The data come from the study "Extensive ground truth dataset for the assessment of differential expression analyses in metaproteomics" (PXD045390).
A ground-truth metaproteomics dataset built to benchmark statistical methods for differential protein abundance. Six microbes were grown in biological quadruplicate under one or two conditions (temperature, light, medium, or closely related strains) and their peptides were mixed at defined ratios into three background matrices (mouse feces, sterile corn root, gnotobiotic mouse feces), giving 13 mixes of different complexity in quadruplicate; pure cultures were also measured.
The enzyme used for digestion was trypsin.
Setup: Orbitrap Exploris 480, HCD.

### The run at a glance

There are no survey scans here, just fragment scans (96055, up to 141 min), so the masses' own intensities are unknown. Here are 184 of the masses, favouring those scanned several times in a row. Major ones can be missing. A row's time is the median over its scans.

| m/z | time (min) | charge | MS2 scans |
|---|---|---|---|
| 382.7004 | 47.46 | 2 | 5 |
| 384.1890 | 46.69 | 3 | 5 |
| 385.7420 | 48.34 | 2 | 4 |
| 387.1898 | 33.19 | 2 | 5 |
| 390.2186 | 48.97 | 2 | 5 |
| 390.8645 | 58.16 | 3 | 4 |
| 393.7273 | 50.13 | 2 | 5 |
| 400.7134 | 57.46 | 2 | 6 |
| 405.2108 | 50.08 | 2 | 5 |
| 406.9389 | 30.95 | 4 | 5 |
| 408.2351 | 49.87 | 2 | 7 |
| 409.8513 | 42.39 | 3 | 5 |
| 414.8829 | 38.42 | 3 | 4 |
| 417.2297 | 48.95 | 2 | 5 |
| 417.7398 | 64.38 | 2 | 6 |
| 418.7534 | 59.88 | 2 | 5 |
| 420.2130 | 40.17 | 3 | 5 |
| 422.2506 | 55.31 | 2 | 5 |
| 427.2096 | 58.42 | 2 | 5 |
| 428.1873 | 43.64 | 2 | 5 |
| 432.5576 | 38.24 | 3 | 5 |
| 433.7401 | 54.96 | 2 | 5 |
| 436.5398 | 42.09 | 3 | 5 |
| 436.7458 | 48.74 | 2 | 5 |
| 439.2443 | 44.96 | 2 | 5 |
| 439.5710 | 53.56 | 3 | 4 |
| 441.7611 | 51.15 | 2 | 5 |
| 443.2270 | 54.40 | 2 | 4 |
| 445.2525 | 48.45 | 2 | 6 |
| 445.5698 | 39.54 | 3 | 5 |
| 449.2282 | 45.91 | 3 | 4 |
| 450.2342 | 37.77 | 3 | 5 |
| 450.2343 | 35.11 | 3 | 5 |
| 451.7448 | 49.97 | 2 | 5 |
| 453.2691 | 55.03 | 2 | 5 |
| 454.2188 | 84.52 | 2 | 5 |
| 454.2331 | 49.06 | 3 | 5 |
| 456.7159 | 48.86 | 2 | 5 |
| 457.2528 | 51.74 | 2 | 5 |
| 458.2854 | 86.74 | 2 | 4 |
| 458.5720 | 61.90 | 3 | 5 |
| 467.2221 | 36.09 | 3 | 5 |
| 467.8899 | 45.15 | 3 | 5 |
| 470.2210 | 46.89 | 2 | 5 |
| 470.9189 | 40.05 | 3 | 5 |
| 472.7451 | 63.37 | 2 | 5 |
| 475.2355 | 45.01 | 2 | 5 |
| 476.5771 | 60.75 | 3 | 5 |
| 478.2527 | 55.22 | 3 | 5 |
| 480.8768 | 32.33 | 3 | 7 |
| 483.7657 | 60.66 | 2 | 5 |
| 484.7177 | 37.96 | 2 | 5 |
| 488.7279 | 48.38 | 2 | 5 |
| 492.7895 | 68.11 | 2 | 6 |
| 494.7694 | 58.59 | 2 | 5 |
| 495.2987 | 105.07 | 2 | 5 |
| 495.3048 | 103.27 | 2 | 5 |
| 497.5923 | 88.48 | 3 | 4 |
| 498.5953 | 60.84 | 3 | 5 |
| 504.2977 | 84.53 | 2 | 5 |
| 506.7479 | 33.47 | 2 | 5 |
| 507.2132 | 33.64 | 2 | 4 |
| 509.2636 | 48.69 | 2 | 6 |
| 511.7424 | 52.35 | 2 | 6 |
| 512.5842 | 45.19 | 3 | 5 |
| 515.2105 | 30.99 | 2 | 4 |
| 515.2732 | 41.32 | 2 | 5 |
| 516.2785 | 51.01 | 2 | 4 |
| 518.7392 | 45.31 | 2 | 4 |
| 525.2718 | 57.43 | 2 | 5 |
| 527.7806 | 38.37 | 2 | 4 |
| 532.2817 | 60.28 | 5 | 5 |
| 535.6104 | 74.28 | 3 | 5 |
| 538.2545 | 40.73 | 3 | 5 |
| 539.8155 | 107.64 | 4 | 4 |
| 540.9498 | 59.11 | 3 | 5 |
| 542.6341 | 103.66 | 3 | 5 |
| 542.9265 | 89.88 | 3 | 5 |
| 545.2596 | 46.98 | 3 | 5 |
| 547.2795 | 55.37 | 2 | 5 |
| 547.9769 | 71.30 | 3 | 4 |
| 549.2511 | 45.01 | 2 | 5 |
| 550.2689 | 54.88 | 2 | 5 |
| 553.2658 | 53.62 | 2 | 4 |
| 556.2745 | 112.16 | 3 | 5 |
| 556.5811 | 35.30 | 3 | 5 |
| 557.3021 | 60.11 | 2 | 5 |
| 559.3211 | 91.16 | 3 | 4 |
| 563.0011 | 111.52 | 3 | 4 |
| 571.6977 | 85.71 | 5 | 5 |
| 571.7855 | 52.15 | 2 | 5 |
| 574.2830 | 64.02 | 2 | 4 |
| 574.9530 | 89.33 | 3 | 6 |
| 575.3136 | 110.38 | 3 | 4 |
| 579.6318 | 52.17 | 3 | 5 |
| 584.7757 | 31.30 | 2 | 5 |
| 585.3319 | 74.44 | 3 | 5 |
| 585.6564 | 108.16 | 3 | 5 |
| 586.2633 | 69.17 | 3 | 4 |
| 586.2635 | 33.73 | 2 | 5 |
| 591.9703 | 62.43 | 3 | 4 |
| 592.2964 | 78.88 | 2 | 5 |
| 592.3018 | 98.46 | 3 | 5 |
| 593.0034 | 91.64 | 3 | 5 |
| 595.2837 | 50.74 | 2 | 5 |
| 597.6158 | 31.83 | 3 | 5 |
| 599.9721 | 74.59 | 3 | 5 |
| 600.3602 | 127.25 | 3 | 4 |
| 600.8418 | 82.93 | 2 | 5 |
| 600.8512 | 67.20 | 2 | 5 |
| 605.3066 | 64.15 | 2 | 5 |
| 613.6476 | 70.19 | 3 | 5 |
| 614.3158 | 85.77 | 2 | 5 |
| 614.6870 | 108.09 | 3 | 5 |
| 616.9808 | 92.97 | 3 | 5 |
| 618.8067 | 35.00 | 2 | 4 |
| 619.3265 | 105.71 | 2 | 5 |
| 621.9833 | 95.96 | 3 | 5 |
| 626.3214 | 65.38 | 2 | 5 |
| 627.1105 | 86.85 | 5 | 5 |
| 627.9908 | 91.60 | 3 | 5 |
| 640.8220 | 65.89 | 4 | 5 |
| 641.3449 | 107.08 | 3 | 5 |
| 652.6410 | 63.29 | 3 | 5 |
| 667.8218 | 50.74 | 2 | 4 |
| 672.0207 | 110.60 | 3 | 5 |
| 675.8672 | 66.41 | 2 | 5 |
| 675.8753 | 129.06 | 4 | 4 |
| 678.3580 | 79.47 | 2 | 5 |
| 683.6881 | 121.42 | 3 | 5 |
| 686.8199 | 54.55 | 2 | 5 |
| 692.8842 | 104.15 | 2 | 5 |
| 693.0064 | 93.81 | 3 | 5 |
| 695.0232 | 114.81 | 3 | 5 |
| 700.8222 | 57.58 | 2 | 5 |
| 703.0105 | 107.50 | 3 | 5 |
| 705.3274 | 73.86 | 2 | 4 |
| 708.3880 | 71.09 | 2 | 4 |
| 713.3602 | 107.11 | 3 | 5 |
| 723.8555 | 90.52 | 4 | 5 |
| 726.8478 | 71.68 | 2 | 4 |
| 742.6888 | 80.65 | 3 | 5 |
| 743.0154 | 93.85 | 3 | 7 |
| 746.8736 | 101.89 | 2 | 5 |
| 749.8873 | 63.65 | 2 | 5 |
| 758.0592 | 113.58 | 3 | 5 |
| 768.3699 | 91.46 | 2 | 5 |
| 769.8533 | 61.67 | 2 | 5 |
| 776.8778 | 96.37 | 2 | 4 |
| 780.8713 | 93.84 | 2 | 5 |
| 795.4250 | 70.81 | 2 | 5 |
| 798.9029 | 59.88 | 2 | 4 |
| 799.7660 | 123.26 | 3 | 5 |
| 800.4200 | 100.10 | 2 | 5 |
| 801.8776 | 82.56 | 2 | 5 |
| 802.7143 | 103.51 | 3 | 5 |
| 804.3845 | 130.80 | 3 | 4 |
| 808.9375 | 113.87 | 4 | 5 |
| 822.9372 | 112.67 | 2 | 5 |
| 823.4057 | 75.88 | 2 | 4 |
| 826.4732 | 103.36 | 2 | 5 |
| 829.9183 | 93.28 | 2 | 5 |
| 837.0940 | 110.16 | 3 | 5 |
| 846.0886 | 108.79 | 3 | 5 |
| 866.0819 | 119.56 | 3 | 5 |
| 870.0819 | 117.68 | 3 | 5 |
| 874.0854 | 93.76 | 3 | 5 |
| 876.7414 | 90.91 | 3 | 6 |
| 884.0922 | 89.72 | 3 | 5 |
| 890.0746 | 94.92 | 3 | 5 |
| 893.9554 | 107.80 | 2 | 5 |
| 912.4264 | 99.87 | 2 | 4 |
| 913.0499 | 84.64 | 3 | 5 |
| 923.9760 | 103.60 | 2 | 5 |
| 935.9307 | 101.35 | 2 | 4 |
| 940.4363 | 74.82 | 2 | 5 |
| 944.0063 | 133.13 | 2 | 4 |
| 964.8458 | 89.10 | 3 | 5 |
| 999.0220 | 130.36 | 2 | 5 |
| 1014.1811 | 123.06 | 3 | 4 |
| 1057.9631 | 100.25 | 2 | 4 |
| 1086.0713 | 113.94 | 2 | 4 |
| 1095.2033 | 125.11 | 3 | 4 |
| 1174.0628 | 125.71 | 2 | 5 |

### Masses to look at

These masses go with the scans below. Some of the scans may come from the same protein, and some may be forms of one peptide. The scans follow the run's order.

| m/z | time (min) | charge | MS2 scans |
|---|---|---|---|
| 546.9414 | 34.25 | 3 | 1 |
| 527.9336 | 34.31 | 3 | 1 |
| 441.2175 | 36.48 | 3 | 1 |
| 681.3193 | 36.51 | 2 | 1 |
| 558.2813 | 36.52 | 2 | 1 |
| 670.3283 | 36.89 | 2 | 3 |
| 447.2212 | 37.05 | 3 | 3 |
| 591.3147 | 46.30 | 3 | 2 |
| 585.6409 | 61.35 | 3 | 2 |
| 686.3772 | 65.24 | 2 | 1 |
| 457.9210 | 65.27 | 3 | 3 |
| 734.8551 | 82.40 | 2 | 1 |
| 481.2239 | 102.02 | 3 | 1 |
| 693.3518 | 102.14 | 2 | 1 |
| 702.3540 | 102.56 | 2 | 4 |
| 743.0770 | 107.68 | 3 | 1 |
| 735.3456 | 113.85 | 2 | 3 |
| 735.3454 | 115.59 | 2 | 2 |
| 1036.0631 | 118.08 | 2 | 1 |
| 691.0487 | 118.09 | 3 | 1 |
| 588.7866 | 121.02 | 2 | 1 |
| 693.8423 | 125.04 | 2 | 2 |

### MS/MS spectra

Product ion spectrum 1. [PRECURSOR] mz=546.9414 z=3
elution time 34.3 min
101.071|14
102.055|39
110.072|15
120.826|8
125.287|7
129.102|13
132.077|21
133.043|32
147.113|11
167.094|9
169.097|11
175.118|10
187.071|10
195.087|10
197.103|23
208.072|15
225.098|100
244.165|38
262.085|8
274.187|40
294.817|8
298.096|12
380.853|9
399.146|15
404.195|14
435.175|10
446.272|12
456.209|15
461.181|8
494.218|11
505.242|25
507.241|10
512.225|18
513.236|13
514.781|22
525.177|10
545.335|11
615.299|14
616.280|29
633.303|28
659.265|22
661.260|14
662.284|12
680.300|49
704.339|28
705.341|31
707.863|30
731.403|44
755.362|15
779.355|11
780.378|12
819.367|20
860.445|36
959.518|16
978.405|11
Top hit: SHPAGTEVEGEVK[+57.0215]NK
Conf.: medium
Protein: 30S ribosomal protein S1 (rpsA, Q1MN58, Rhizobium johnstonii), if the peptide is right
Peak identities:
  102.055 imm. E
  110.072 imm. H
  129.102 y1-H2O
  147.113 y1
  197.103 a2
  225.098 b2
  446.272 y3
  456.209 int(PAGTE)
  545.335 y4
  615.299 y11-NH3^2+
  662.284 b7-H2O
  680.300 b7
  707.863 y13^2+
  731.403 y6
  860.445 y7
  959.518 y8

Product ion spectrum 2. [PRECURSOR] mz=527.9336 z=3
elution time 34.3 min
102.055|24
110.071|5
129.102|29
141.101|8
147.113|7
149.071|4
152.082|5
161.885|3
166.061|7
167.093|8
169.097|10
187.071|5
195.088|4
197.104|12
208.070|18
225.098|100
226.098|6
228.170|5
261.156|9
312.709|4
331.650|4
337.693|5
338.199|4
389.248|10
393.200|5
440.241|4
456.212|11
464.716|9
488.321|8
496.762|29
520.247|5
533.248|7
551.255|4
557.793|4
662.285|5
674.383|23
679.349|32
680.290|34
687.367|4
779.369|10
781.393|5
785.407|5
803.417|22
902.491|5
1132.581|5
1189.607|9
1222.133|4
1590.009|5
Top hit: SHPAGTEVEGEVKNK
Conf.: high
Protein: 30S ribosomal protein S1 (rpsA, Q1MN58, Rhizobium johnstonii)
Peak identities:
  102.055 imm. E
  110.071 imm. H
  129.102 y1-H2O
  141.101 int(PA-CO)
  147.113 y1
  169.097 int(PA)
  187.071 int(EG)
  197.104 a2
  225.098 b2
  228.170 int(VK)
  261.156 y2
  331.650 b7-H2O^2+
  337.693 y6^2+
  389.248 y3
  488.321 y4
  533.248 b6-H2O
  551.255 b6
  557.793 y10-H2O^2+
  662.285 b7-H2O
  674.383 y6
  679.349 y13^2+
  680.290 b7
  779.369 b8
  785.407 y7-H2O
  803.417 y7
  902.491 y8
  1132.581 y10
  1189.607 y11

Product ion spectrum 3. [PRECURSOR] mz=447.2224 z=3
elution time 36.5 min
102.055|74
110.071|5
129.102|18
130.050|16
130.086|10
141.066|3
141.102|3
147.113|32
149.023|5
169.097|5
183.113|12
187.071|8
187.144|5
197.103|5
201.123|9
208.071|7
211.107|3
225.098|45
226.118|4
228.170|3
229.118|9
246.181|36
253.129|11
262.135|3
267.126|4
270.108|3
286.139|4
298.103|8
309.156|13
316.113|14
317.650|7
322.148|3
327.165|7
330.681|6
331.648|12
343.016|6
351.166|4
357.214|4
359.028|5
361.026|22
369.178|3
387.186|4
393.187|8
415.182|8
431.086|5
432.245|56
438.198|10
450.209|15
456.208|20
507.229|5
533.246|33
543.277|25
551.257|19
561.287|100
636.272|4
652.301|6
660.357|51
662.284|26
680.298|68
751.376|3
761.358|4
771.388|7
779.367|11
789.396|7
Relative to scan 2, the neutral mass is about 242.13 Da lighter. Recurring here: that scan's b2, b6, b7, b8 and y1. Moved by the same mass: that scan's y4 to 246.181 (y2 here), y6 to 432.245 (y4 here), y7 to 561.287 (y5 here), y8 to 660.357 (y6 here).
Top hit: SHPAGTEVEGEVK
Conf.: high
Protein: 30S ribosomal protein S1 (rpsA, Q1MN58, Rhizobium johnstonii)
Peak identities:
  102.055 imm. E
  110.071 imm. H
  129.102 y1-H2O
  130.086 y1-NH3
  141.102 int(PA-CO)
  147.113 y1
  169.097 int(PA)
  187.071 int(EG)
  197.103 a2
  201.123 int(EV-CO)
  211.107 int(EV-H2O)
  225.098 b2
  226.118 int(PAG)
  228.170 y2-H2O
  229.118 int(EV)
  246.181 y2
  267.126 b6-H2O^2+
  286.139 int(VEG)
  298.103 int(EGE-H2O)
  316.113 int(EGE)
  322.148 b3
  327.165 int(PAGT)
  330.681 y6^2+
  331.648 b7-H2O^2+
  357.214 y3-H2O
  387.186 int(GTEV)
  393.187 b4
  415.182 int(EVEG)
  432.245 y4
  450.209 b5
  456.208 int(PAGTE)
  533.246 b6-H2O
  543.277 y5-H2O
  551.257 b6
  561.287 y5
  652.301 a7
  660.357 y6
  662.284 b7-H2O
  680.298 b7
  751.376 a8
  761.358 b8-H2O
  771.388 y7-H2O
  779.367 b8
  789.396 y7

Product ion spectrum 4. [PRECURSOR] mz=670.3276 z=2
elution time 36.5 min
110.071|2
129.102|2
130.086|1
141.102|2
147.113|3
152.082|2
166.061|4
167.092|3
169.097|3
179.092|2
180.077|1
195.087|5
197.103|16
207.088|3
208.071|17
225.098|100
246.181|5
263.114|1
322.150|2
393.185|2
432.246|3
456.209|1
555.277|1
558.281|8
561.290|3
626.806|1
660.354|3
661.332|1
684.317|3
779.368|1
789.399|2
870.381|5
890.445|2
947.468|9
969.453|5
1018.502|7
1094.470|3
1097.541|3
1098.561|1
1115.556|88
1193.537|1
The same neutral mass as scan 3, in a different charge state and at about the same time. Shared peaks include scan 3's b4, b8, y1, y2, y4, y5, y6 and y7.
Top hit: SHPAGTEVEGEVK
Conf.: high
Protein: 30S ribosomal protein S1 (rpsA, Q1MN58, Rhizobium johnstonii)
Peak identities:
  110.071 imm. H
  129.102 y1-H2O
  130.086 y1-NH3
  141.102 int(PA-CO)
  147.113 y1
  169.097 int(PA)
  197.103 a2
  207.088 b2-H2O
  225.098 b2
  246.181 y2
  322.150 b3
  393.185 b4
  432.246 y4
  456.209 int(PAGTE)
  555.277 int(PAGTEV)
  558.281 y11^2+
  561.290 y5
  626.806 y12^2+
  660.354 y6
  779.368 b8
  789.399 y7
  890.445 y8
  947.468 y9
  1018.502 y10
  1094.470 b11
  1097.541 y11-H2O
  1115.556 y11
  1193.537 b12

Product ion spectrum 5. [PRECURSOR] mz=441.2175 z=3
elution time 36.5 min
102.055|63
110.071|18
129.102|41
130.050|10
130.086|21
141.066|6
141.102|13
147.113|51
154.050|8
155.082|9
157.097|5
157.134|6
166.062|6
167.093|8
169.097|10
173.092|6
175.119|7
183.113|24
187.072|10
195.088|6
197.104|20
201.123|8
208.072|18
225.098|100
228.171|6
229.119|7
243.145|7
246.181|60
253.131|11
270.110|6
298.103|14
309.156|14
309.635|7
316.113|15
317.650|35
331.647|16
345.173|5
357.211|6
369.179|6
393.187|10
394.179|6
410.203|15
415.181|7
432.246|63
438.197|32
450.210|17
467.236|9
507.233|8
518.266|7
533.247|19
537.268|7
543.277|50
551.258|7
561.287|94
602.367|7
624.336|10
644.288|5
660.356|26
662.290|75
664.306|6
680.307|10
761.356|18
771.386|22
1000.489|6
Against scan 4, this peptide measures about 18.01 Da lighter. Recurring here: scan 4's b2, b4, y1, y2, y4, y5 and y6. Shifted by that mass: that scan's b8 to 761.356, y7 to 771.386, y10 to 1000.489.
Top hit: SHPAGTE[-18.0106]VEGEVK
Conf.: medium
Other possibilities: SHPAGT[-18.0106]EVEGEVK (very low)
Localization is not certain.
Protein: 30S ribosomal protein S1 (rpsA, Q1MN58, Rhizobium johnstonii)
Peak identities (best match):
  102.055 imm. E
  110.071 imm. H
  129.102 y1-H2O
  130.086 y1-NH3
  141.102 int(PA-CO)
  147.113 y1
  169.097 int(PA)
  187.072 int(EG)
  197.104 a2
  201.123 int(VE-CO)
  225.098 b2
  228.171 y2-H2O
  229.119 int(VE)
  246.181 y2
  270.110 int(GTE[-18.0106])
  298.103 int(EGE-H2O)
  316.113 int(EGE)
  331.647 b7^2+
  357.211 y3-H2O
  369.179 int(GTE[-18.0106]V)
  393.187 b4
  415.181 int(VEGE)
  432.246 y4
  438.197 int(PAGTE[-18.0106])
  450.210 b5
  533.247 b6-H2O
  537.268 int(PAGTE[-18.0106]V)
  543.277 y5-H2O
  551.258 b6
  561.287 y5
  660.356 y6
  662.290 b7
  761.356 b8
  771.386 y7
  1000.489 y10

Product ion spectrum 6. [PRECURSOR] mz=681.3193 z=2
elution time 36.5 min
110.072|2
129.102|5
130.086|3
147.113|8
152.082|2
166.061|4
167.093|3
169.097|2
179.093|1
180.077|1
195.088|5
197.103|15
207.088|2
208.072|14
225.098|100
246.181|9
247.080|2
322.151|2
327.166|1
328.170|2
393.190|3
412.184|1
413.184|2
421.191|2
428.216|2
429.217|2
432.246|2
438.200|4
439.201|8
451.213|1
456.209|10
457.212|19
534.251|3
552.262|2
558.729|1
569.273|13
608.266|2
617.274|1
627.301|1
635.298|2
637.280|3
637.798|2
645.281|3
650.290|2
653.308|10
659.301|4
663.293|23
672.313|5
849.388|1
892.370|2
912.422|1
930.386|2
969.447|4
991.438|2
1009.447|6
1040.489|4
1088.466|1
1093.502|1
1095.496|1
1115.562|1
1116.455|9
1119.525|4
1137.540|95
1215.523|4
Against scan 3, this peptide measures about 21.98 Da heavier. The peaks in common include that scan's b2, b3, b4, y1, y2 and y4.
Top hit: SHPAGTEVEGEVK and a sodium ion in place of a proton (+21.982 Da), position not fixed by the fragments
Conf.: fairly high
Protein: 30S ribosomal protein S1 (rpsA, Q1MN58, Rhizobium johnstonii)
Peak identities:
  110.072 imm. H
  129.102 y1-H2O
  130.086 y1-NH3
  147.113 y1
  169.097 int(PA)
  197.103 a2
  207.088 b2-H2O
  225.098 b2
  246.181 y2
  322.151 b3
  327.166 int(PAGT)
  393.190 b4
  432.246 y4
  456.209 int(PAGTE)
  558.729 b11^2+
  569.273 y11^2+
  608.266 b12^2+
  637.798 y12^2+
  672.313 p-H2O^2+
  912.422 y8
  930.386 b9
  969.447 y9
  1040.489 y10
  1088.466 a11
  1116.455 b11
  1119.525 y11-H2O
  1137.540 y11
  1215.523 b12

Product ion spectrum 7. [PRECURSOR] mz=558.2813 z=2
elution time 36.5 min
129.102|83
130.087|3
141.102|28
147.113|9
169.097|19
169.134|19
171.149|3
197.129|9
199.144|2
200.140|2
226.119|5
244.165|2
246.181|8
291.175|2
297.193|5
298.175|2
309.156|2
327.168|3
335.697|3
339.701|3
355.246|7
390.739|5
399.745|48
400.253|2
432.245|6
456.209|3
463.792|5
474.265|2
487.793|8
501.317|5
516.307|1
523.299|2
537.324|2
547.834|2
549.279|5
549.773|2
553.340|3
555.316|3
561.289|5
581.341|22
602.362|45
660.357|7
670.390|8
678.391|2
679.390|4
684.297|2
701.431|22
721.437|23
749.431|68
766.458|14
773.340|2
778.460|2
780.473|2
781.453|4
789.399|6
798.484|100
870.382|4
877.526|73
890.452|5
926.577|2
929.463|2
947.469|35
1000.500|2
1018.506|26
Compared with scan 4, this peptide measures about 224.09 Da lighter. Recurring here: that scan's y2, y4, y5, y6, y7, y8, y9 and y10. Moved by the same mass: scan 4's b4 to 169.097 (b2 here), b11 to 870.382 (b9 here).
Top hit: PAGTEVEGEVK
Conf.: high
Protein: 30S ribosomal protein S1 (rpsA, Q1MN58, Rhizobium johnstonii)
Peak identities:
  129.102 y1-H2O
  130.087 y1-NH3
  141.102 a2
  147.113 y1
  169.097 b2
  226.119 b3
  246.181 y2
  309.156 b4-H2O
  327.168 b4
  432.245 y4
  456.209 b5
  549.279 p-H2O^2+
  549.773 p-NH3^2+
  561.289 y5
  660.357 y6
  789.399 y7
  870.382 b9
  890.452 y8
  929.463 y9-H2O
  947.469 y9
  1000.500 y10-H2O
  1018.506 y10

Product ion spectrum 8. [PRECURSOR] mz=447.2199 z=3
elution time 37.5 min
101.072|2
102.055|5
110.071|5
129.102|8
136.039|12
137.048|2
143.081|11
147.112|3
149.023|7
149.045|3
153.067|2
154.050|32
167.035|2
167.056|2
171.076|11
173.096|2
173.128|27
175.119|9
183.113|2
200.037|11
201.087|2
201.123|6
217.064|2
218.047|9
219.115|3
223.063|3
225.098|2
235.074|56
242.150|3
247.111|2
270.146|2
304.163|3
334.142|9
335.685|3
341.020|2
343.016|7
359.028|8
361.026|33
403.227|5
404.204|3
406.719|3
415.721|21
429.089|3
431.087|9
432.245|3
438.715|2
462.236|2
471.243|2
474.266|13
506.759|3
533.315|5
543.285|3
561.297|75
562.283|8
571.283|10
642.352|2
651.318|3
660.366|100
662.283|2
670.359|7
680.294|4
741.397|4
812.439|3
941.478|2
Same neutral mass as scan 4, in a different charge state. Recurring here: scan 4's b2, y1, y4, y5 and y6.
Top hit: SHPAGTEVEGEVK
Conf.: fairly high
Protein: 30S ribosomal protein S1 (rpsA, Q1MN58, Rhizobium johnstonii)
Peak identities:
  102.055 imm. E
  110.071 imm. H
  129.102 y1-H2O
  147.112 y1
  225.098 b2
  432.245 y4
  543.285 y5-H2O
  561.297 y5
  642.352 y6-H2O
  660.366 y6
  662.283 b7-H2O
  680.294 b7

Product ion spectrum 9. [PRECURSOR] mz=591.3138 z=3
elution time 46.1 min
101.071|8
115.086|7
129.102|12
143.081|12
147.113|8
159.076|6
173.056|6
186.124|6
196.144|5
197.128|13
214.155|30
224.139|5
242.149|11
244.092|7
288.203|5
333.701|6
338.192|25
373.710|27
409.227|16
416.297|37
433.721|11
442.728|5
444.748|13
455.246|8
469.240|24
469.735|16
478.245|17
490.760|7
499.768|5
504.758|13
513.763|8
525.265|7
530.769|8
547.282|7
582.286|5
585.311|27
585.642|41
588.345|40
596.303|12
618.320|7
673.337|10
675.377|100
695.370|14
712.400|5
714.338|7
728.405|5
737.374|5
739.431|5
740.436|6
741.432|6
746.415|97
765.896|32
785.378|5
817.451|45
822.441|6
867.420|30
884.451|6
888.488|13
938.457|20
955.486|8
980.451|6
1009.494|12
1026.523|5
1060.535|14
Top hit: QLGKDAVGDAAASGDLRK
Conf.: high
Protein: 30S ribosomal protein S1 (rpsA, Q1MN58, Rhizobium johnstonii)
Peak identities:
  101.071 a1
  115.086 int(AA-CO)
  129.102 y1-H2O
  143.081 int(AA)
  147.113 y1
  159.076 int(AS)
  173.056 int(GD)
  186.124 int(GK)
  214.155 a2
  224.139 b2-H2O
  242.149 b2
  244.092 int(GDA)
  338.192 y6^2+
  373.710 y7^2+
  409.227 y8^2+
  416.297 y3
  433.721 b9-H2O^2+
  442.728 b9^2+
  444.748 y9^2+
  469.240 b10-H2O^2+
  469.735 b10-NH3^2+
  478.245 b10^2+
  504.758 b11-H2O^2+
  513.763 b11^2+
  525.265 b5-NH3
  530.769 y11^2+
  585.311 p-H2O^3+
  585.642 p-NH3^3+
  588.345 y5
  596.303 b6-NH3
  673.337 y14^2+
  675.377 y6
  695.370 b7-NH3
  712.400 b7
  728.405 y7-H2O
  746.415 y7
  765.896 y16^2+
  817.451 y8
  822.441 y17^2+
  867.420 b9-NH3
  884.451 b9
  888.488 y9
  938.457 b10-NH3
  955.486 b10
  1009.494 b11-NH3
  1026.523 b11
  1060.535 y11

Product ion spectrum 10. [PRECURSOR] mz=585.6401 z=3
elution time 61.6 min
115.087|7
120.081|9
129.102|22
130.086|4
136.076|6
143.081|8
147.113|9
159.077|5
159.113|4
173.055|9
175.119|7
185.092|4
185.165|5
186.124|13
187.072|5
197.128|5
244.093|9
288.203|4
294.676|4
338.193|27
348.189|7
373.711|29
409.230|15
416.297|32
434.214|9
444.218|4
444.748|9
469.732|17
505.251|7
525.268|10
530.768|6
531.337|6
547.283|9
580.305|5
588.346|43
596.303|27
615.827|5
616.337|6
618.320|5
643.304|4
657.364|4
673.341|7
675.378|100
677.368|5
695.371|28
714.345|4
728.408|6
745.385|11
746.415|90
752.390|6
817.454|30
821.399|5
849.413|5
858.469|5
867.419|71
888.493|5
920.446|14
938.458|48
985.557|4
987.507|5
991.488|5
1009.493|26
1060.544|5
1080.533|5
Against scan 9, this peptide measures about 17.02 Da lighter. The peaks in common include scan 9's y7^2+, y8, y8^2+, y9, y9^2+, y11, y11^2+ and y14^2+. Moved by the same mass, divided by the ion's charge: scan 9's b7 to 695.371, b9 to 867.419, b9^2+ to 434.214, b10 to 938.458, b10^2+ to 469.732.
Top hit: [-17.0265]-QLGKDAVGDAAASGDLRK
Conf.: high
Protein: 30S ribosomal protein S1 (rpsA, Q1MN58, Rhizobium johnstonii)
Peak identities:
  115.087 int(AA-CO)
  129.102 y1-H2O
  130.086 y1-NH3
  143.081 int(AA)
  147.113 y1
  159.077 int(AS)
  173.055 int(GD)
  186.124 int(GK)
  187.072 int(DA)
  197.128 a2
  244.093 int(GDA)
  294.676 y5^2+
  338.193 y6^2+
  348.189 b7^2+
  373.711 y7^2+
  409.230 y8^2+
  416.297 y3
  434.214 b9^2+
  444.748 y9^2+
  469.732 b10^2+
  505.251 b11^2+
  525.268 b5
  530.768 y11^2+
  580.305 y12^2+
  588.346 y5
  596.303 b6
  615.827 y13^2+
  657.364 y6-H2O
  673.341 y14^2+
  675.378 y6
  677.368 b7-H2O
  695.371 b7
  728.408 y7-H2O
  746.415 y7
  752.390 b8
  817.454 y8
  849.413 b9-H2O
  867.419 b9
  888.493 y9
  920.446 b10-H2O
  938.458 b10
  991.488 b11-H2O
  1009.493 b11
  1060.544 y11
  1080.533 b12
Another precursor seems to contribute: SPEIEALQER, charge 2, m/z 586.30; its peaks: y1 175.119, b2 185.092, y5 616.337, y6 745.385, y7 858.469, y8 987.507

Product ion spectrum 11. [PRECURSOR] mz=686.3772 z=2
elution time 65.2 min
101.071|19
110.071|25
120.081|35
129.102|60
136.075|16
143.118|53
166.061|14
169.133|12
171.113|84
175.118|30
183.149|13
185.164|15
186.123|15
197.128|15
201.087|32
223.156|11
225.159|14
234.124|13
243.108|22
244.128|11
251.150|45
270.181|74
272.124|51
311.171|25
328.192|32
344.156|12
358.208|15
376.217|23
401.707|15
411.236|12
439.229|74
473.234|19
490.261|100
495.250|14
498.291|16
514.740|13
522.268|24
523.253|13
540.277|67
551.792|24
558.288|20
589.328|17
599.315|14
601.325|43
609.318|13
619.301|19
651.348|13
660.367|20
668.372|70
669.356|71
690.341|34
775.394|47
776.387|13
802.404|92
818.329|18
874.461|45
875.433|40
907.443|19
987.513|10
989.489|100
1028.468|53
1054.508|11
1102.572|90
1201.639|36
Top hit: AVVLDVDVEKER
Conf.: high
Protein: 30S ribosomal protein S1 (rpsA, Q1MN58, Rhizobium johnstonii)
Peak identities:
  143.118 a2
  171.113 b2
  175.118 y1
  270.181 b3
  495.250 y8^2+
  498.291 b5
  551.792 y9^2+
  599.315 b11^2+
  601.325 y10^2+
  660.367 y5
  775.394 y6
  874.461 y7
  989.489 y8
  1102.572 y9
  1201.639 y10
Another precursor seems to contribute: IMVHQPSGGFQGQASDIER, charge 3, m/z 686.33; its peaks: b5 609.318, y5 619.301, y6 690.341, b9 907.443, b10 1054.508

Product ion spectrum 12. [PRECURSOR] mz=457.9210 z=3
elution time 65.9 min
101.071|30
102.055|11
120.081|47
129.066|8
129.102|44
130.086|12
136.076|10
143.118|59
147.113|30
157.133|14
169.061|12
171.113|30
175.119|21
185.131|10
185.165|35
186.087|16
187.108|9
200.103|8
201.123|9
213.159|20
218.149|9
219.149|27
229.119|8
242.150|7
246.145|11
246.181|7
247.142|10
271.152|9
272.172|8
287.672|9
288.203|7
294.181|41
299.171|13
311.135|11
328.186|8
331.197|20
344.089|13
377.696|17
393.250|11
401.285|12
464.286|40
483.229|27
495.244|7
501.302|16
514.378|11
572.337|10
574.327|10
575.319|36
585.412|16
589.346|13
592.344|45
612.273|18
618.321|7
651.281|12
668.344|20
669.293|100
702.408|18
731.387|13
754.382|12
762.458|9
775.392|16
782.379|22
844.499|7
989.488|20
The same neutral mass as scan 11, at another charge. Recurring here: that scan's b2, y1, y6, y8 and y8^2+.
Top hit: AVVLDVDVEKER
Conf.: fairly high
Protein: 30S ribosomal protein S1 (rpsA, Q1MN58, Rhizobium johnstonii)
Peak identities:
  102.055 imm. E
  143.118 a2
  171.113 b2
  175.119 y1
  495.244 y8^2+
  775.392 y6
  989.488 y8
Another precursor seems to contribute: GGRPDEGLQAVFK, charge 3, m/z 458.58; its peaks: y1 147.113, b3 271.152, y2 294.181, y3 393.250, y4 464.286, b5 483.229, y5 592.344, b6 612.273, b7 669.293, b8 782.379

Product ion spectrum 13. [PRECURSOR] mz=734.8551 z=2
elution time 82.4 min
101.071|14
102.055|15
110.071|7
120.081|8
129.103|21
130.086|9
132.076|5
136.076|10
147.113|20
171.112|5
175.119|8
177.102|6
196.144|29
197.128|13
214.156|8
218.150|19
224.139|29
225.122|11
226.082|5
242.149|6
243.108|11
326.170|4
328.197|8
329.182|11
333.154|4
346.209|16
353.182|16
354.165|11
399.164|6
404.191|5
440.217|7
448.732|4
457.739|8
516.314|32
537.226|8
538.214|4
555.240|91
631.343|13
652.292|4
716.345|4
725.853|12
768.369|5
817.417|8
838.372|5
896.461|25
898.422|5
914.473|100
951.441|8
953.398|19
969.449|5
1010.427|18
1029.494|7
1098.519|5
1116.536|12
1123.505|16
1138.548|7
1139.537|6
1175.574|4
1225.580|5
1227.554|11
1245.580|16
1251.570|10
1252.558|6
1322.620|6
Top hit: QLES[-18.0106]DPWDGIQAK
Conf.: low
Other possibilities: QLE[-18.0106]SDPWDGIQAK (very low); QLESD[-18.0106]PWDGIQAK (very low)
Localization is not certain.
Protein: 30S ribosomal protein S1 (rpsA, Q1MN58, Rhizobium johnstonii)
Peak identities (best match):
  101.071 a1
  102.055 imm. E
  129.103 y1-H2O
  130.086 y1-NH3
  147.113 y1
  171.112 int(GI)
  214.156 a2
  218.150 y2
  224.139 b2-H2O
  225.122 b2-NH3
  242.149 b2
  328.197 y3-H2O
  329.182 y3-NH3
  346.209 y3
  353.182 b3-H2O
  354.165 b3-NH3
  399.164 int(DPW)
  440.217 b4
  448.732 y8-H2O^2+
  457.739 y8^2+
  516.314 y5
  537.226 b5-H2O
  538.214 b5-NH3
  555.240 b5
  631.343 y6
  652.292 b6
  725.853 p-H2O^2+
  817.417 y7
  838.372 b7
  896.461 y8-H2O
  914.473 y8
  953.398 b8
  1010.427 b9
  1029.494 y9
  1098.519 y10
  1123.505 b10
  1227.554 y11
  1251.570 b11

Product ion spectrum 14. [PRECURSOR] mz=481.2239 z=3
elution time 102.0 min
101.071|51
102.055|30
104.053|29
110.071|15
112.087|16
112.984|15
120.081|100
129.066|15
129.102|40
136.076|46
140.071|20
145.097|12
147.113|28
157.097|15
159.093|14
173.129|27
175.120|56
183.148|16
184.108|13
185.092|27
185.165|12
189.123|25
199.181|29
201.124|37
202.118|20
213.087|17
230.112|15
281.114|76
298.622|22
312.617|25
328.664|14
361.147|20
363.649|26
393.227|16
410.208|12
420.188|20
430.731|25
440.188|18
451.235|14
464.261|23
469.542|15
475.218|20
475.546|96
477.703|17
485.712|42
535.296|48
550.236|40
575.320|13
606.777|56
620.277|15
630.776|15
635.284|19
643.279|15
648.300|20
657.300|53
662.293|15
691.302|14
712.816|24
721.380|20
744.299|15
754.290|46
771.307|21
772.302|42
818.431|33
Top hit: QTLENPWAAFAR and a calcium ion in place of two protons (+37.947 Da), position not fixed by the fragments
Conf.: fairly high
Protein: 30S ribosomal protein S1 (rpsA, Q1MN58, Rhizobium johnstonii)
Peak identities:
  101.071 a1
  112.087 imm. R-NH3
  120.081 imm. F
  159.093 imm. W
  175.120 y1
  202.118 a2
  213.087 b2-NH3
  230.112 b2
  393.227 y3
  464.261 y4
  475.218 p-H2O^3+
  475.546 p-NH3^3+
  535.296 y5
  550.236 y9^2+
  606.777 y10^2+
  648.300 y11-H2O^2+
  657.300 y11^2+
  721.380 y6
  818.431 y7

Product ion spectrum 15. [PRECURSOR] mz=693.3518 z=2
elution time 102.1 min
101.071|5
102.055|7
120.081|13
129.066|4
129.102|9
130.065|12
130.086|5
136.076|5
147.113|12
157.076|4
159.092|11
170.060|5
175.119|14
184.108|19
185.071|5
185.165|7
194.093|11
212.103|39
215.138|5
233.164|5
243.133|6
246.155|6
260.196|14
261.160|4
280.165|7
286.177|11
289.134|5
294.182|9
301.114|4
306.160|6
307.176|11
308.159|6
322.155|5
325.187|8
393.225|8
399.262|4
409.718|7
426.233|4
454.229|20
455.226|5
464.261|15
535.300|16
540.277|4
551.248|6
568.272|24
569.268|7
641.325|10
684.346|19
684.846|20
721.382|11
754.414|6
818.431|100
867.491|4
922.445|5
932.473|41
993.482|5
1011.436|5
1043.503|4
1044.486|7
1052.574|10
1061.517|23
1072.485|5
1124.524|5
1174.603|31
Against scan 14, the neutral mass is about 55.96 Da lighter. Recurring here: scan 14's y1, y3, y4, y5, y6 and y7.
Top hit: QT[-18.0106]LENPWAAFAR
Conf.: fairly high
Protein: 30S ribosomal protein S1 (rpsA, Q1MN58, Rhizobium johnstonii)
Peak identities:
  101.071 a1
  102.055 imm. E
  120.081 imm. F
  159.092 imm. W
  175.119 y1
  184.108 a2
  194.093 b2-H2O
  212.103 b2
  215.138 int(LE-CO)
  243.133 int(LE)
  246.155 y2
  307.176 b3-H2O
  308.159 b3-NH3
  325.187 b3
  393.225 y3
  409.718 y7^2+
  426.233 a4
  454.229 b4
  464.261 y4
  535.300 y5
  540.277 a5
  551.248 b5-NH3
  568.272 b5
  684.346 p-H2O^2+
  684.846 p-H2O^2+ isotope
  721.382 y6
  818.431 y7
  922.445 b8
  932.473 y8
  993.482 b9
  1043.503 y9-H2O
  1044.486 y9-NH3
  1061.517 y9
  1174.603 y10

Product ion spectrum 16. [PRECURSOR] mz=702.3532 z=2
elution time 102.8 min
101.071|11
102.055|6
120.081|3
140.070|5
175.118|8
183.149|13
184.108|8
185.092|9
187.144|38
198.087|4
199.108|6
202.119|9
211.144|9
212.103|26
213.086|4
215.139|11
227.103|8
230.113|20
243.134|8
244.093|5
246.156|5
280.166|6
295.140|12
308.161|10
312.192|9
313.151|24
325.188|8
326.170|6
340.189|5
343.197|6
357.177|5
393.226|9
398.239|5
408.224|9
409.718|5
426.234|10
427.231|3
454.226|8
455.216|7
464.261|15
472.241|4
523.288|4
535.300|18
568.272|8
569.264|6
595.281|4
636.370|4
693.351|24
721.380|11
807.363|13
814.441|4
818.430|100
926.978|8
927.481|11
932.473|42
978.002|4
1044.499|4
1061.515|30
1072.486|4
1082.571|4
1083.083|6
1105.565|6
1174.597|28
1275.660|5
Relative to scan 15, the neutral mass is about 18.00 Da heavier. Shared peaks include scan 15's y4, y5, y6, y7, y7^2+, y8, y9 and y10. Shifted by that mass: scan 15's b2 to 230.113, b3 to 343.197, b4 to 472.241.
Top hit: QTLENPWAAFAR
Conf.: high
Protein: 30S ribosomal protein S1 (rpsA, Q1MN58, Rhizobium johnstonii)
Peak identities:
  101.071 a1
  102.055 imm. E
  120.081 imm. F
  175.118 y1
  202.119 a2
  212.103 b2-H2O
  213.086 b2-NH3
  230.113 b2
  243.134 int(LE)
  244.093 int(EN)
  246.156 y2
  325.188 b3-H2O
  326.170 b3-NH3
  343.197 b3
  357.177 int(LEN)
  393.226 y3
  409.718 y7^2+
  454.226 b4-H2O
  455.216 b4-NH3
  464.261 y4
  472.241 b4
  535.300 y5
  568.272 b5-H2O
  693.351 p-H2O^2+
  721.380 y6
  818.430 y7
  932.473 y8
  1044.499 y9-NH3
  1061.515 y9
  1174.597 y10
  1275.660 y11
Another precursor seems to contribute: TIPNTIPITPELIASHGLKPDEYQR, charge 4, m/z 701.63; its peaks: b2 215.139, b3 312.192, b4 426.234, y4 595.281, y6 807.363, y9 1105.565

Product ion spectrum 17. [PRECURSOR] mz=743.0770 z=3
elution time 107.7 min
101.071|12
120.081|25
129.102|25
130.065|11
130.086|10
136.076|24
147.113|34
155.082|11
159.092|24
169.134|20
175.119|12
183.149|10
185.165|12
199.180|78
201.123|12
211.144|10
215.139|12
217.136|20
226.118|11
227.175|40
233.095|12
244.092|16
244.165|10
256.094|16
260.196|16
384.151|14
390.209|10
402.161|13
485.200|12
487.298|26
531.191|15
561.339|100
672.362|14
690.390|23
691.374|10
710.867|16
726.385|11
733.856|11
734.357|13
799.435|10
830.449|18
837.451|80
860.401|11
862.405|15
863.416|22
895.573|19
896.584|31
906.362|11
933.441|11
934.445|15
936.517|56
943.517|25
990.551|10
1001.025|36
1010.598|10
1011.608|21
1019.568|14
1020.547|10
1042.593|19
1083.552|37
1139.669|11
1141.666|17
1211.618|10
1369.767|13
Top hit: ILSTSQEVEVVVLEVDPSKR
Conf.: fairly high
Protein: 30S ribosomal protein S1 (rpsA, Q1MN58, Rhizobium johnstonii)
Peak identities:
  101.071 imm. Q
  175.119 y1
  199.180 a2
  227.175 b2
  487.298 y4
  799.435 y14^2+
  943.517 y8
  1001.025 y18^2+
  1042.593 y9
  1141.666 y10
  1369.767 y12
Another precursor seems to contribute: GTDGAM[+15.9949]VFEPGFLK, charge 2, m/z 742.86; its peaks: y1 147.113, y2 260.196, b5 402.161, y5 561.339, y7 837.451, y8 936.517, y9 1083.552, y11 1211.618

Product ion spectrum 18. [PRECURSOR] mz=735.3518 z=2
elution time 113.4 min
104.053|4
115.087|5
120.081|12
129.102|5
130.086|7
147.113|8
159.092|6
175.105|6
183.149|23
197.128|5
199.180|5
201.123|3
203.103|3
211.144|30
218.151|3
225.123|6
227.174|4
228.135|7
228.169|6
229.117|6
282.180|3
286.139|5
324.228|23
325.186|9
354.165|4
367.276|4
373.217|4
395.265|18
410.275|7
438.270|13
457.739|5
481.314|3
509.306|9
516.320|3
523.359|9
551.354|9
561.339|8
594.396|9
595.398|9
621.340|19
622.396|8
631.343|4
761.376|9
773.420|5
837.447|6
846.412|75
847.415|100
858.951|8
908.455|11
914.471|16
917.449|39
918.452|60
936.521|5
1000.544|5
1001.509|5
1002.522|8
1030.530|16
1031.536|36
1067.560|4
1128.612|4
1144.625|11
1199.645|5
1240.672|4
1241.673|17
Top hit: [-17.0265]-QLESDPWDGIQAK
Conf.: fairly high
Protein: 30S ribosomal protein S1 (rpsA, Q1MN58, Rhizobium johnstonii)
Peak identities:
  129.102 y1-H2O
  130.086 y1-NH3
  147.113 y1
  159.092 imm. W
  197.128 a2
  201.123 y2-NH3
  218.151 y2
  225.123 b2
  354.165 b3
  457.739 y8^2+
  631.343 y6
  914.471 y8
Another precursor seems to contribute: GGLPLLAPMSEVAGR, charge 2, m/z 734.40; its peaks: b3 228.135, b4 325.186, b5 438.270, b6 551.354, y8 846.412, y9 917.449, y10 1030.530, y12 1240.672

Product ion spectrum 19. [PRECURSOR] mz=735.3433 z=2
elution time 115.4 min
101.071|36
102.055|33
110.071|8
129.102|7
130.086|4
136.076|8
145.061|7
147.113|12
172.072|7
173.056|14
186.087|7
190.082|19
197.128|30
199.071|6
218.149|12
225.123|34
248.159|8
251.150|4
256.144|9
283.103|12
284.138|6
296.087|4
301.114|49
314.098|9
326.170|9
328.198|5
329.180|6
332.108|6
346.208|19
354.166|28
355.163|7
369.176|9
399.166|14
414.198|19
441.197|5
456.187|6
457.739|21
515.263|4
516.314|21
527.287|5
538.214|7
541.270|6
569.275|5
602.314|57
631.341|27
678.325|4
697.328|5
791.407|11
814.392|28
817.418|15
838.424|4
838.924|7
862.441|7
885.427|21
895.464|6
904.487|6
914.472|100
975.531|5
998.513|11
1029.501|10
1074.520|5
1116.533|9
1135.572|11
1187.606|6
Same precursor as scan 18, but 2 min later. Recurring here: that scan's b2, b3, y1, y2, y6, y8 and y8^2+.
Top hit: [-17.0265]-QLESDPWDGIQAK
Conf.: fairly high
Protein: 30S ribosomal protein S1 (rpsA, Q1MN58, Rhizobium johnstonii)
Peak identities:
  101.071 imm. Q
  102.055 imm. E
  129.102 y1-H2O
  130.086 y1-NH3
  147.113 y1
  197.128 a2
  218.149 y2
  225.123 b2
  256.144 int(PW-CO)
  284.138 int(PW)
  314.098 int(ESD-H2O)
  326.170 a3
  328.198 y3-H2O
  329.180 y3-NH3
  332.108 int(ESD)
  346.208 y3
  354.166 b3
  399.166 int(DPW)
  441.197 b4
  456.187 int(PWDG)
  457.739 y8^2+
  516.314 y5
  538.214 b5-H2O
  569.275 int(PWDGI)
  631.341 y6
  697.328 int(PWDGIQ)
  817.418 y7
  914.472 y8
  1029.501 y9
  1116.533 y10
Another precursor seems to contribute: DGQLLYTYLHLAPDPEQTK, charge 3, m/z 734.71; its peaks: b2 173.056, y2 248.159, b3 301.114, b4 414.198, y5 602.314, y7 814.392, y8 885.427, y9 998.513, y10 1135.572

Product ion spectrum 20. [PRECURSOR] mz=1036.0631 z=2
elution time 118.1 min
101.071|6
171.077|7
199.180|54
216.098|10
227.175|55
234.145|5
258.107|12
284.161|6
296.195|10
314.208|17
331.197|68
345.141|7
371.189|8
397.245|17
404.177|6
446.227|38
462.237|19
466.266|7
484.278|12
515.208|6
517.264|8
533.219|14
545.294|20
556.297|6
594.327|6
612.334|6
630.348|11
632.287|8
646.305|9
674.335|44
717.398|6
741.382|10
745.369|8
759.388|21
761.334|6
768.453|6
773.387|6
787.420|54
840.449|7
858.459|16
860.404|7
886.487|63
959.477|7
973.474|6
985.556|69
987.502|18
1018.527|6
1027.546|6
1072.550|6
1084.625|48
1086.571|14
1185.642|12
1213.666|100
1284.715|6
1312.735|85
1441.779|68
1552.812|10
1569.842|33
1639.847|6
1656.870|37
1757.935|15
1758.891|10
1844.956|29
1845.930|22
Relative to scan 17, the neutral mass is about 156.10 Da lighter. Recurring here: that scan's b2. Moved by the same mass: scan 17's y4 to 331.197 (y3 here), y8 to 787.420 (y7 here), y9 to 886.487 (y8 here), y10 to 985.556 (y9 here), y12 to 1213.666 (y11 here).
Top hit: ILSTSQEVEVVVLEVDPSK
Conf.: high
Protein: 30S ribosomal protein S1 (rpsA, Q1MN58, Rhizobium johnstonii)
Peak identities:
  101.071 imm. Q
  199.180 a2
  216.098 int(SQ)
  227.175 b2
  234.145 y2
  258.107 int(QE)
  296.195 b3-H2O
  314.208 b3
  331.197 y3
  345.141 int(SQE)
  397.245 b4-H2O
  404.177 int(STSQ)
  446.227 y4
  484.278 b5-H2O
  545.294 y5
  612.334 b6-H2O
  630.348 b6
  674.335 y6
  741.382 b7-H2O
  759.388 b7
  787.420 y7
  840.449 b8-H2O
  858.459 b8
  886.487 y8
  985.556 y9
  987.502 b9
  1027.546 p-NH3^2+
  1084.625 y10
  1086.571 b10
  1185.642 b11
  1213.666 y11
  1284.715 b12
  1312.735 y12
  1441.779 y13
  1552.812 y14-NH3
  1569.842 y14
  1639.847 y15-NH3
  1656.870 y15
  1757.935 y16
  1844.956 y17

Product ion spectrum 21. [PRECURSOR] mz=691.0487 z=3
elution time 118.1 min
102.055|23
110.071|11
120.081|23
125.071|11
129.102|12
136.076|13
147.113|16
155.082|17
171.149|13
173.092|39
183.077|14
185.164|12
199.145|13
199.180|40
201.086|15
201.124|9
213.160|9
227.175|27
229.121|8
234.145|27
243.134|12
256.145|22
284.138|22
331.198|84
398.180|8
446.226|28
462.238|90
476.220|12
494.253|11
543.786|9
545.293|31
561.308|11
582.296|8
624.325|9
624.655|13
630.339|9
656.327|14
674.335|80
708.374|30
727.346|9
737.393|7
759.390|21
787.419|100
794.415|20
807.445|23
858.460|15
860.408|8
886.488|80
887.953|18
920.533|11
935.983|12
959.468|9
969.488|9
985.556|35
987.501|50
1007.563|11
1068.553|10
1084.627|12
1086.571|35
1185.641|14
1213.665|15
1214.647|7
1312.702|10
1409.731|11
Same neutral mass as scan 20, at another charge and at about the same time. The peaks in common include scan 20's y4, y5, y6, y7, y8, y9, y10 and y11.
Top hit: ILSTSQEVEVVVLEVDPSK
Conf.: fairly high
Protein: 30S ribosomal protein S1 (rpsA, Q1MN58, Rhizobium johnstonii)
Peak identities:
  102.055 imm. E
  129.102 y1-H2O
  147.113 y1
  171.149 int(VV-CO)
  185.164 int(VL-CO)
  199.145 int(VV)
  199.180 a2
  201.124 int(LS)
  213.160 int(VL)
  227.175 b2
  234.145 y2
  243.134 int(LE)
  331.198 y3
  446.226 y4
  545.293 y5
  630.339 b6
  656.327 y6-H2O
  674.335 y6
  759.390 b7
  787.419 y7
  858.460 b8
  886.488 y8
  969.488 b9-H2O
  985.556 y9
  987.501 b9
  1068.553 b10-H2O
  1084.627 y10
  1086.571 b10
  1185.641 b11
  1213.665 y11
Another precursor seems to contribute: EAPWNTLDHSLVFVPMSK, charge 3, m/z 691.01; its peaks: b2 201.086, y4 462.238, y5 561.308, y6 708.374, y7 807.445, y8 920.533, y9 1007.563

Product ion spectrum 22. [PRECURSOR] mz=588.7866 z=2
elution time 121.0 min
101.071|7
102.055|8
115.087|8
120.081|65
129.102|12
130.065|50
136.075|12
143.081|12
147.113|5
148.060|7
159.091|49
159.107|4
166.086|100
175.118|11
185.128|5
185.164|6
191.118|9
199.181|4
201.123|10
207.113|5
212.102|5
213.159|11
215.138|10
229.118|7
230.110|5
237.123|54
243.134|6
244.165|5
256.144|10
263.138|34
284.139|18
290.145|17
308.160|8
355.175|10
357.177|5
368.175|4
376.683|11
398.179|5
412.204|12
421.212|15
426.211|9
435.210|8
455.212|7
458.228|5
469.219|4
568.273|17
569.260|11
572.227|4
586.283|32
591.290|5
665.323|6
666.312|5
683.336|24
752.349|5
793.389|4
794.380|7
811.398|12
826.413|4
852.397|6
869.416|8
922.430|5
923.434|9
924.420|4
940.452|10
Against scan 16, this peptide measures about 227.13 Da lighter. Recurring here: that scan's b2. Moved by the same mass: scan 16's y4 to 237.123 (y2 here), y5 to 308.160 (y3 here), y7 to 591.290 (y5 here).
Top hit: QTLENPWAAF
Conf.: high
Protein: 30S ribosomal protein S1 (rpsA, Q1MN58, Rhizobium johnstonii)
Peak identities:
  101.071 a1
  102.055 imm. E
  115.087 int(AA-CO)
  120.081 imm. F
  143.081 int(AA)
  159.091 imm. W
  166.086 y1
  212.102 b2-H2O
  215.138 int(TL)
  230.110 b2
  237.123 y2
  243.134 int(LE)
  256.144 int(PW-CO)
  284.139 int(PW)
  308.160 y3
  355.175 int(PWA)
  357.177 int(LEN)
  398.179 int(NPW)
  426.211 int(PWAA)
  455.212 b4-NH3
  469.219 int(NPWA)
  568.273 b5-H2O
  569.260 b5-NH3
  586.283 b5
  591.290 y5
  665.323 b6-H2O
  666.312 b6-NH3
  683.336 b6
  852.397 b7-NH3
  869.416 b7
  922.430 b8-H2O
  923.434 b8-NH3
  940.452 b8

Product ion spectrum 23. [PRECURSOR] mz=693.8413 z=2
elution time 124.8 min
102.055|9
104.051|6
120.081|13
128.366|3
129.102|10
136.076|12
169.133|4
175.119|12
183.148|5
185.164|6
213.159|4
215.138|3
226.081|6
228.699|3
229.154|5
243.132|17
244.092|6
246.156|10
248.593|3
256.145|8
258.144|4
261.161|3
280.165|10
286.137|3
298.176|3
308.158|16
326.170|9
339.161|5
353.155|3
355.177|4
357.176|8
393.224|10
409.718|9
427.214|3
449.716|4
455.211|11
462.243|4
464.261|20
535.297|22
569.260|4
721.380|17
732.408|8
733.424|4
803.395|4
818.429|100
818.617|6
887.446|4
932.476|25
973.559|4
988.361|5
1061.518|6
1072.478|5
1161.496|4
Relative to scan 16, this peptide measures about 17.02 Da lighter. Recurring here: scan 16's y3, y4, y5, y6, y7, y7^2+, y8 and y9. Moved by the same mass: scan 16's b3 to 326.170, b4 to 455.211.
Top hit: [-17.0265]-QTLENPWAAFAR
Conf.: high
Protein: 30S ribosomal protein S1 (rpsA, Q1MN58, Rhizobium johnstonii)
Peak identities:
  102.055 imm. E
  120.081 imm. F
  175.119 y1
  215.138 int(TL)
  226.081 int(EN-H2O)
  243.132 int(LE)
  244.092 int(EN)
  246.156 y2
  298.176 a3
  308.158 b3-H2O
  326.170 b3
  355.177 int(PWA)
  357.176 int(LEN)
  393.224 y3
  409.718 y7^2+
  455.211 b4
  464.261 y4
  535.297 y5
  569.260 b5
  721.380 y6
  818.429 y7
  932.476 y8
  1061.518 y9

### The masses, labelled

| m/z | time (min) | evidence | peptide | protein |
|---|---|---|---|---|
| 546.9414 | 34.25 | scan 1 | SHPAGTEVEGEVK[+57.0215]NK (uncertain) | rpsA, if the peptide is right |
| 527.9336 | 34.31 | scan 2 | SHPAGTEVEGEVKNK | rpsA |
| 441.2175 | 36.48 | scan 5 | SHPAGTE[-18.0106]VEGEVK (site uncertain) | rpsA |
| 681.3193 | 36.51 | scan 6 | SHPAGTEVEGEVK with a sodium ion in place of a proton (+21.982 Da) (unlocalised) | rpsA |
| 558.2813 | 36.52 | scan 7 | PAGTEVEGEVK | rpsA |
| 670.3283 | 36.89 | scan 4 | SHPAGTEVEGEVK | rpsA |
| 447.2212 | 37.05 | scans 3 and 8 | SHPAGTEVEGEVK | rpsA |
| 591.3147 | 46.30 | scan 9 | QLGKDAVGDAAASGDLRK | rpsA |
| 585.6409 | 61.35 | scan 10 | [-17.0265]-QLGKDAVGDAAASGDLRK | rpsA |
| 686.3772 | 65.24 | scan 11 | AVVLDVDVEKER | rpsA |
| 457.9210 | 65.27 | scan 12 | AVVLDVDVEKER | rpsA |
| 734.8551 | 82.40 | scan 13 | QLES[-18.0106]DPWDGIQAK (site uncertain) | rpsA |
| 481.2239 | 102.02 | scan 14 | QTLENPWAAFAR with a calcium ion in place of two protons (+37.947 Da); the site is not settled | rpsA |
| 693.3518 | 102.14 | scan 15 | QT[-18.0106]LENPWAAFAR | rpsA |
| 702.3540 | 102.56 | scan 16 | QTLENPWAAFAR | rpsA |
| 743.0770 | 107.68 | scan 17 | ILSTSQEVEVVVLEVDPSKR | rpsA |
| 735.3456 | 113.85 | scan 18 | [-17.0265]-QLESDPWDGIQAK | rpsA |
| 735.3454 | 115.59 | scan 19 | [-17.0265]-QLESDPWDGIQAK | rpsA |
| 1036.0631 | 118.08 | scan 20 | ILSTSQEVEVVVLEVDPSK | rpsA |
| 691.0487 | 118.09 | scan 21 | ILSTSQEVEVVVLEVDPSK | rpsA |
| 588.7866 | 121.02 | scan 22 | QTLENPWAAF | rpsA |
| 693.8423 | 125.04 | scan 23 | [-17.0265]-QTLENPWAAFAR | rpsA |

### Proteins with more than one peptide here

- Scans 2, 3, 4, 5, 6, 7, 8, 9, 10, 11, 12, 13, 14, 15, 16, 17, 18, 19, 20, 21, 22 and 23: 10 peptides of 30S ribosomal protein S1 (rpsA, Q1MN58, Rhizobium johnstonii). These scans cover residues 267-279, 327-346, 354-380, 423-434 and 441-458 of its 567 residues. Scan 1 may belong here too.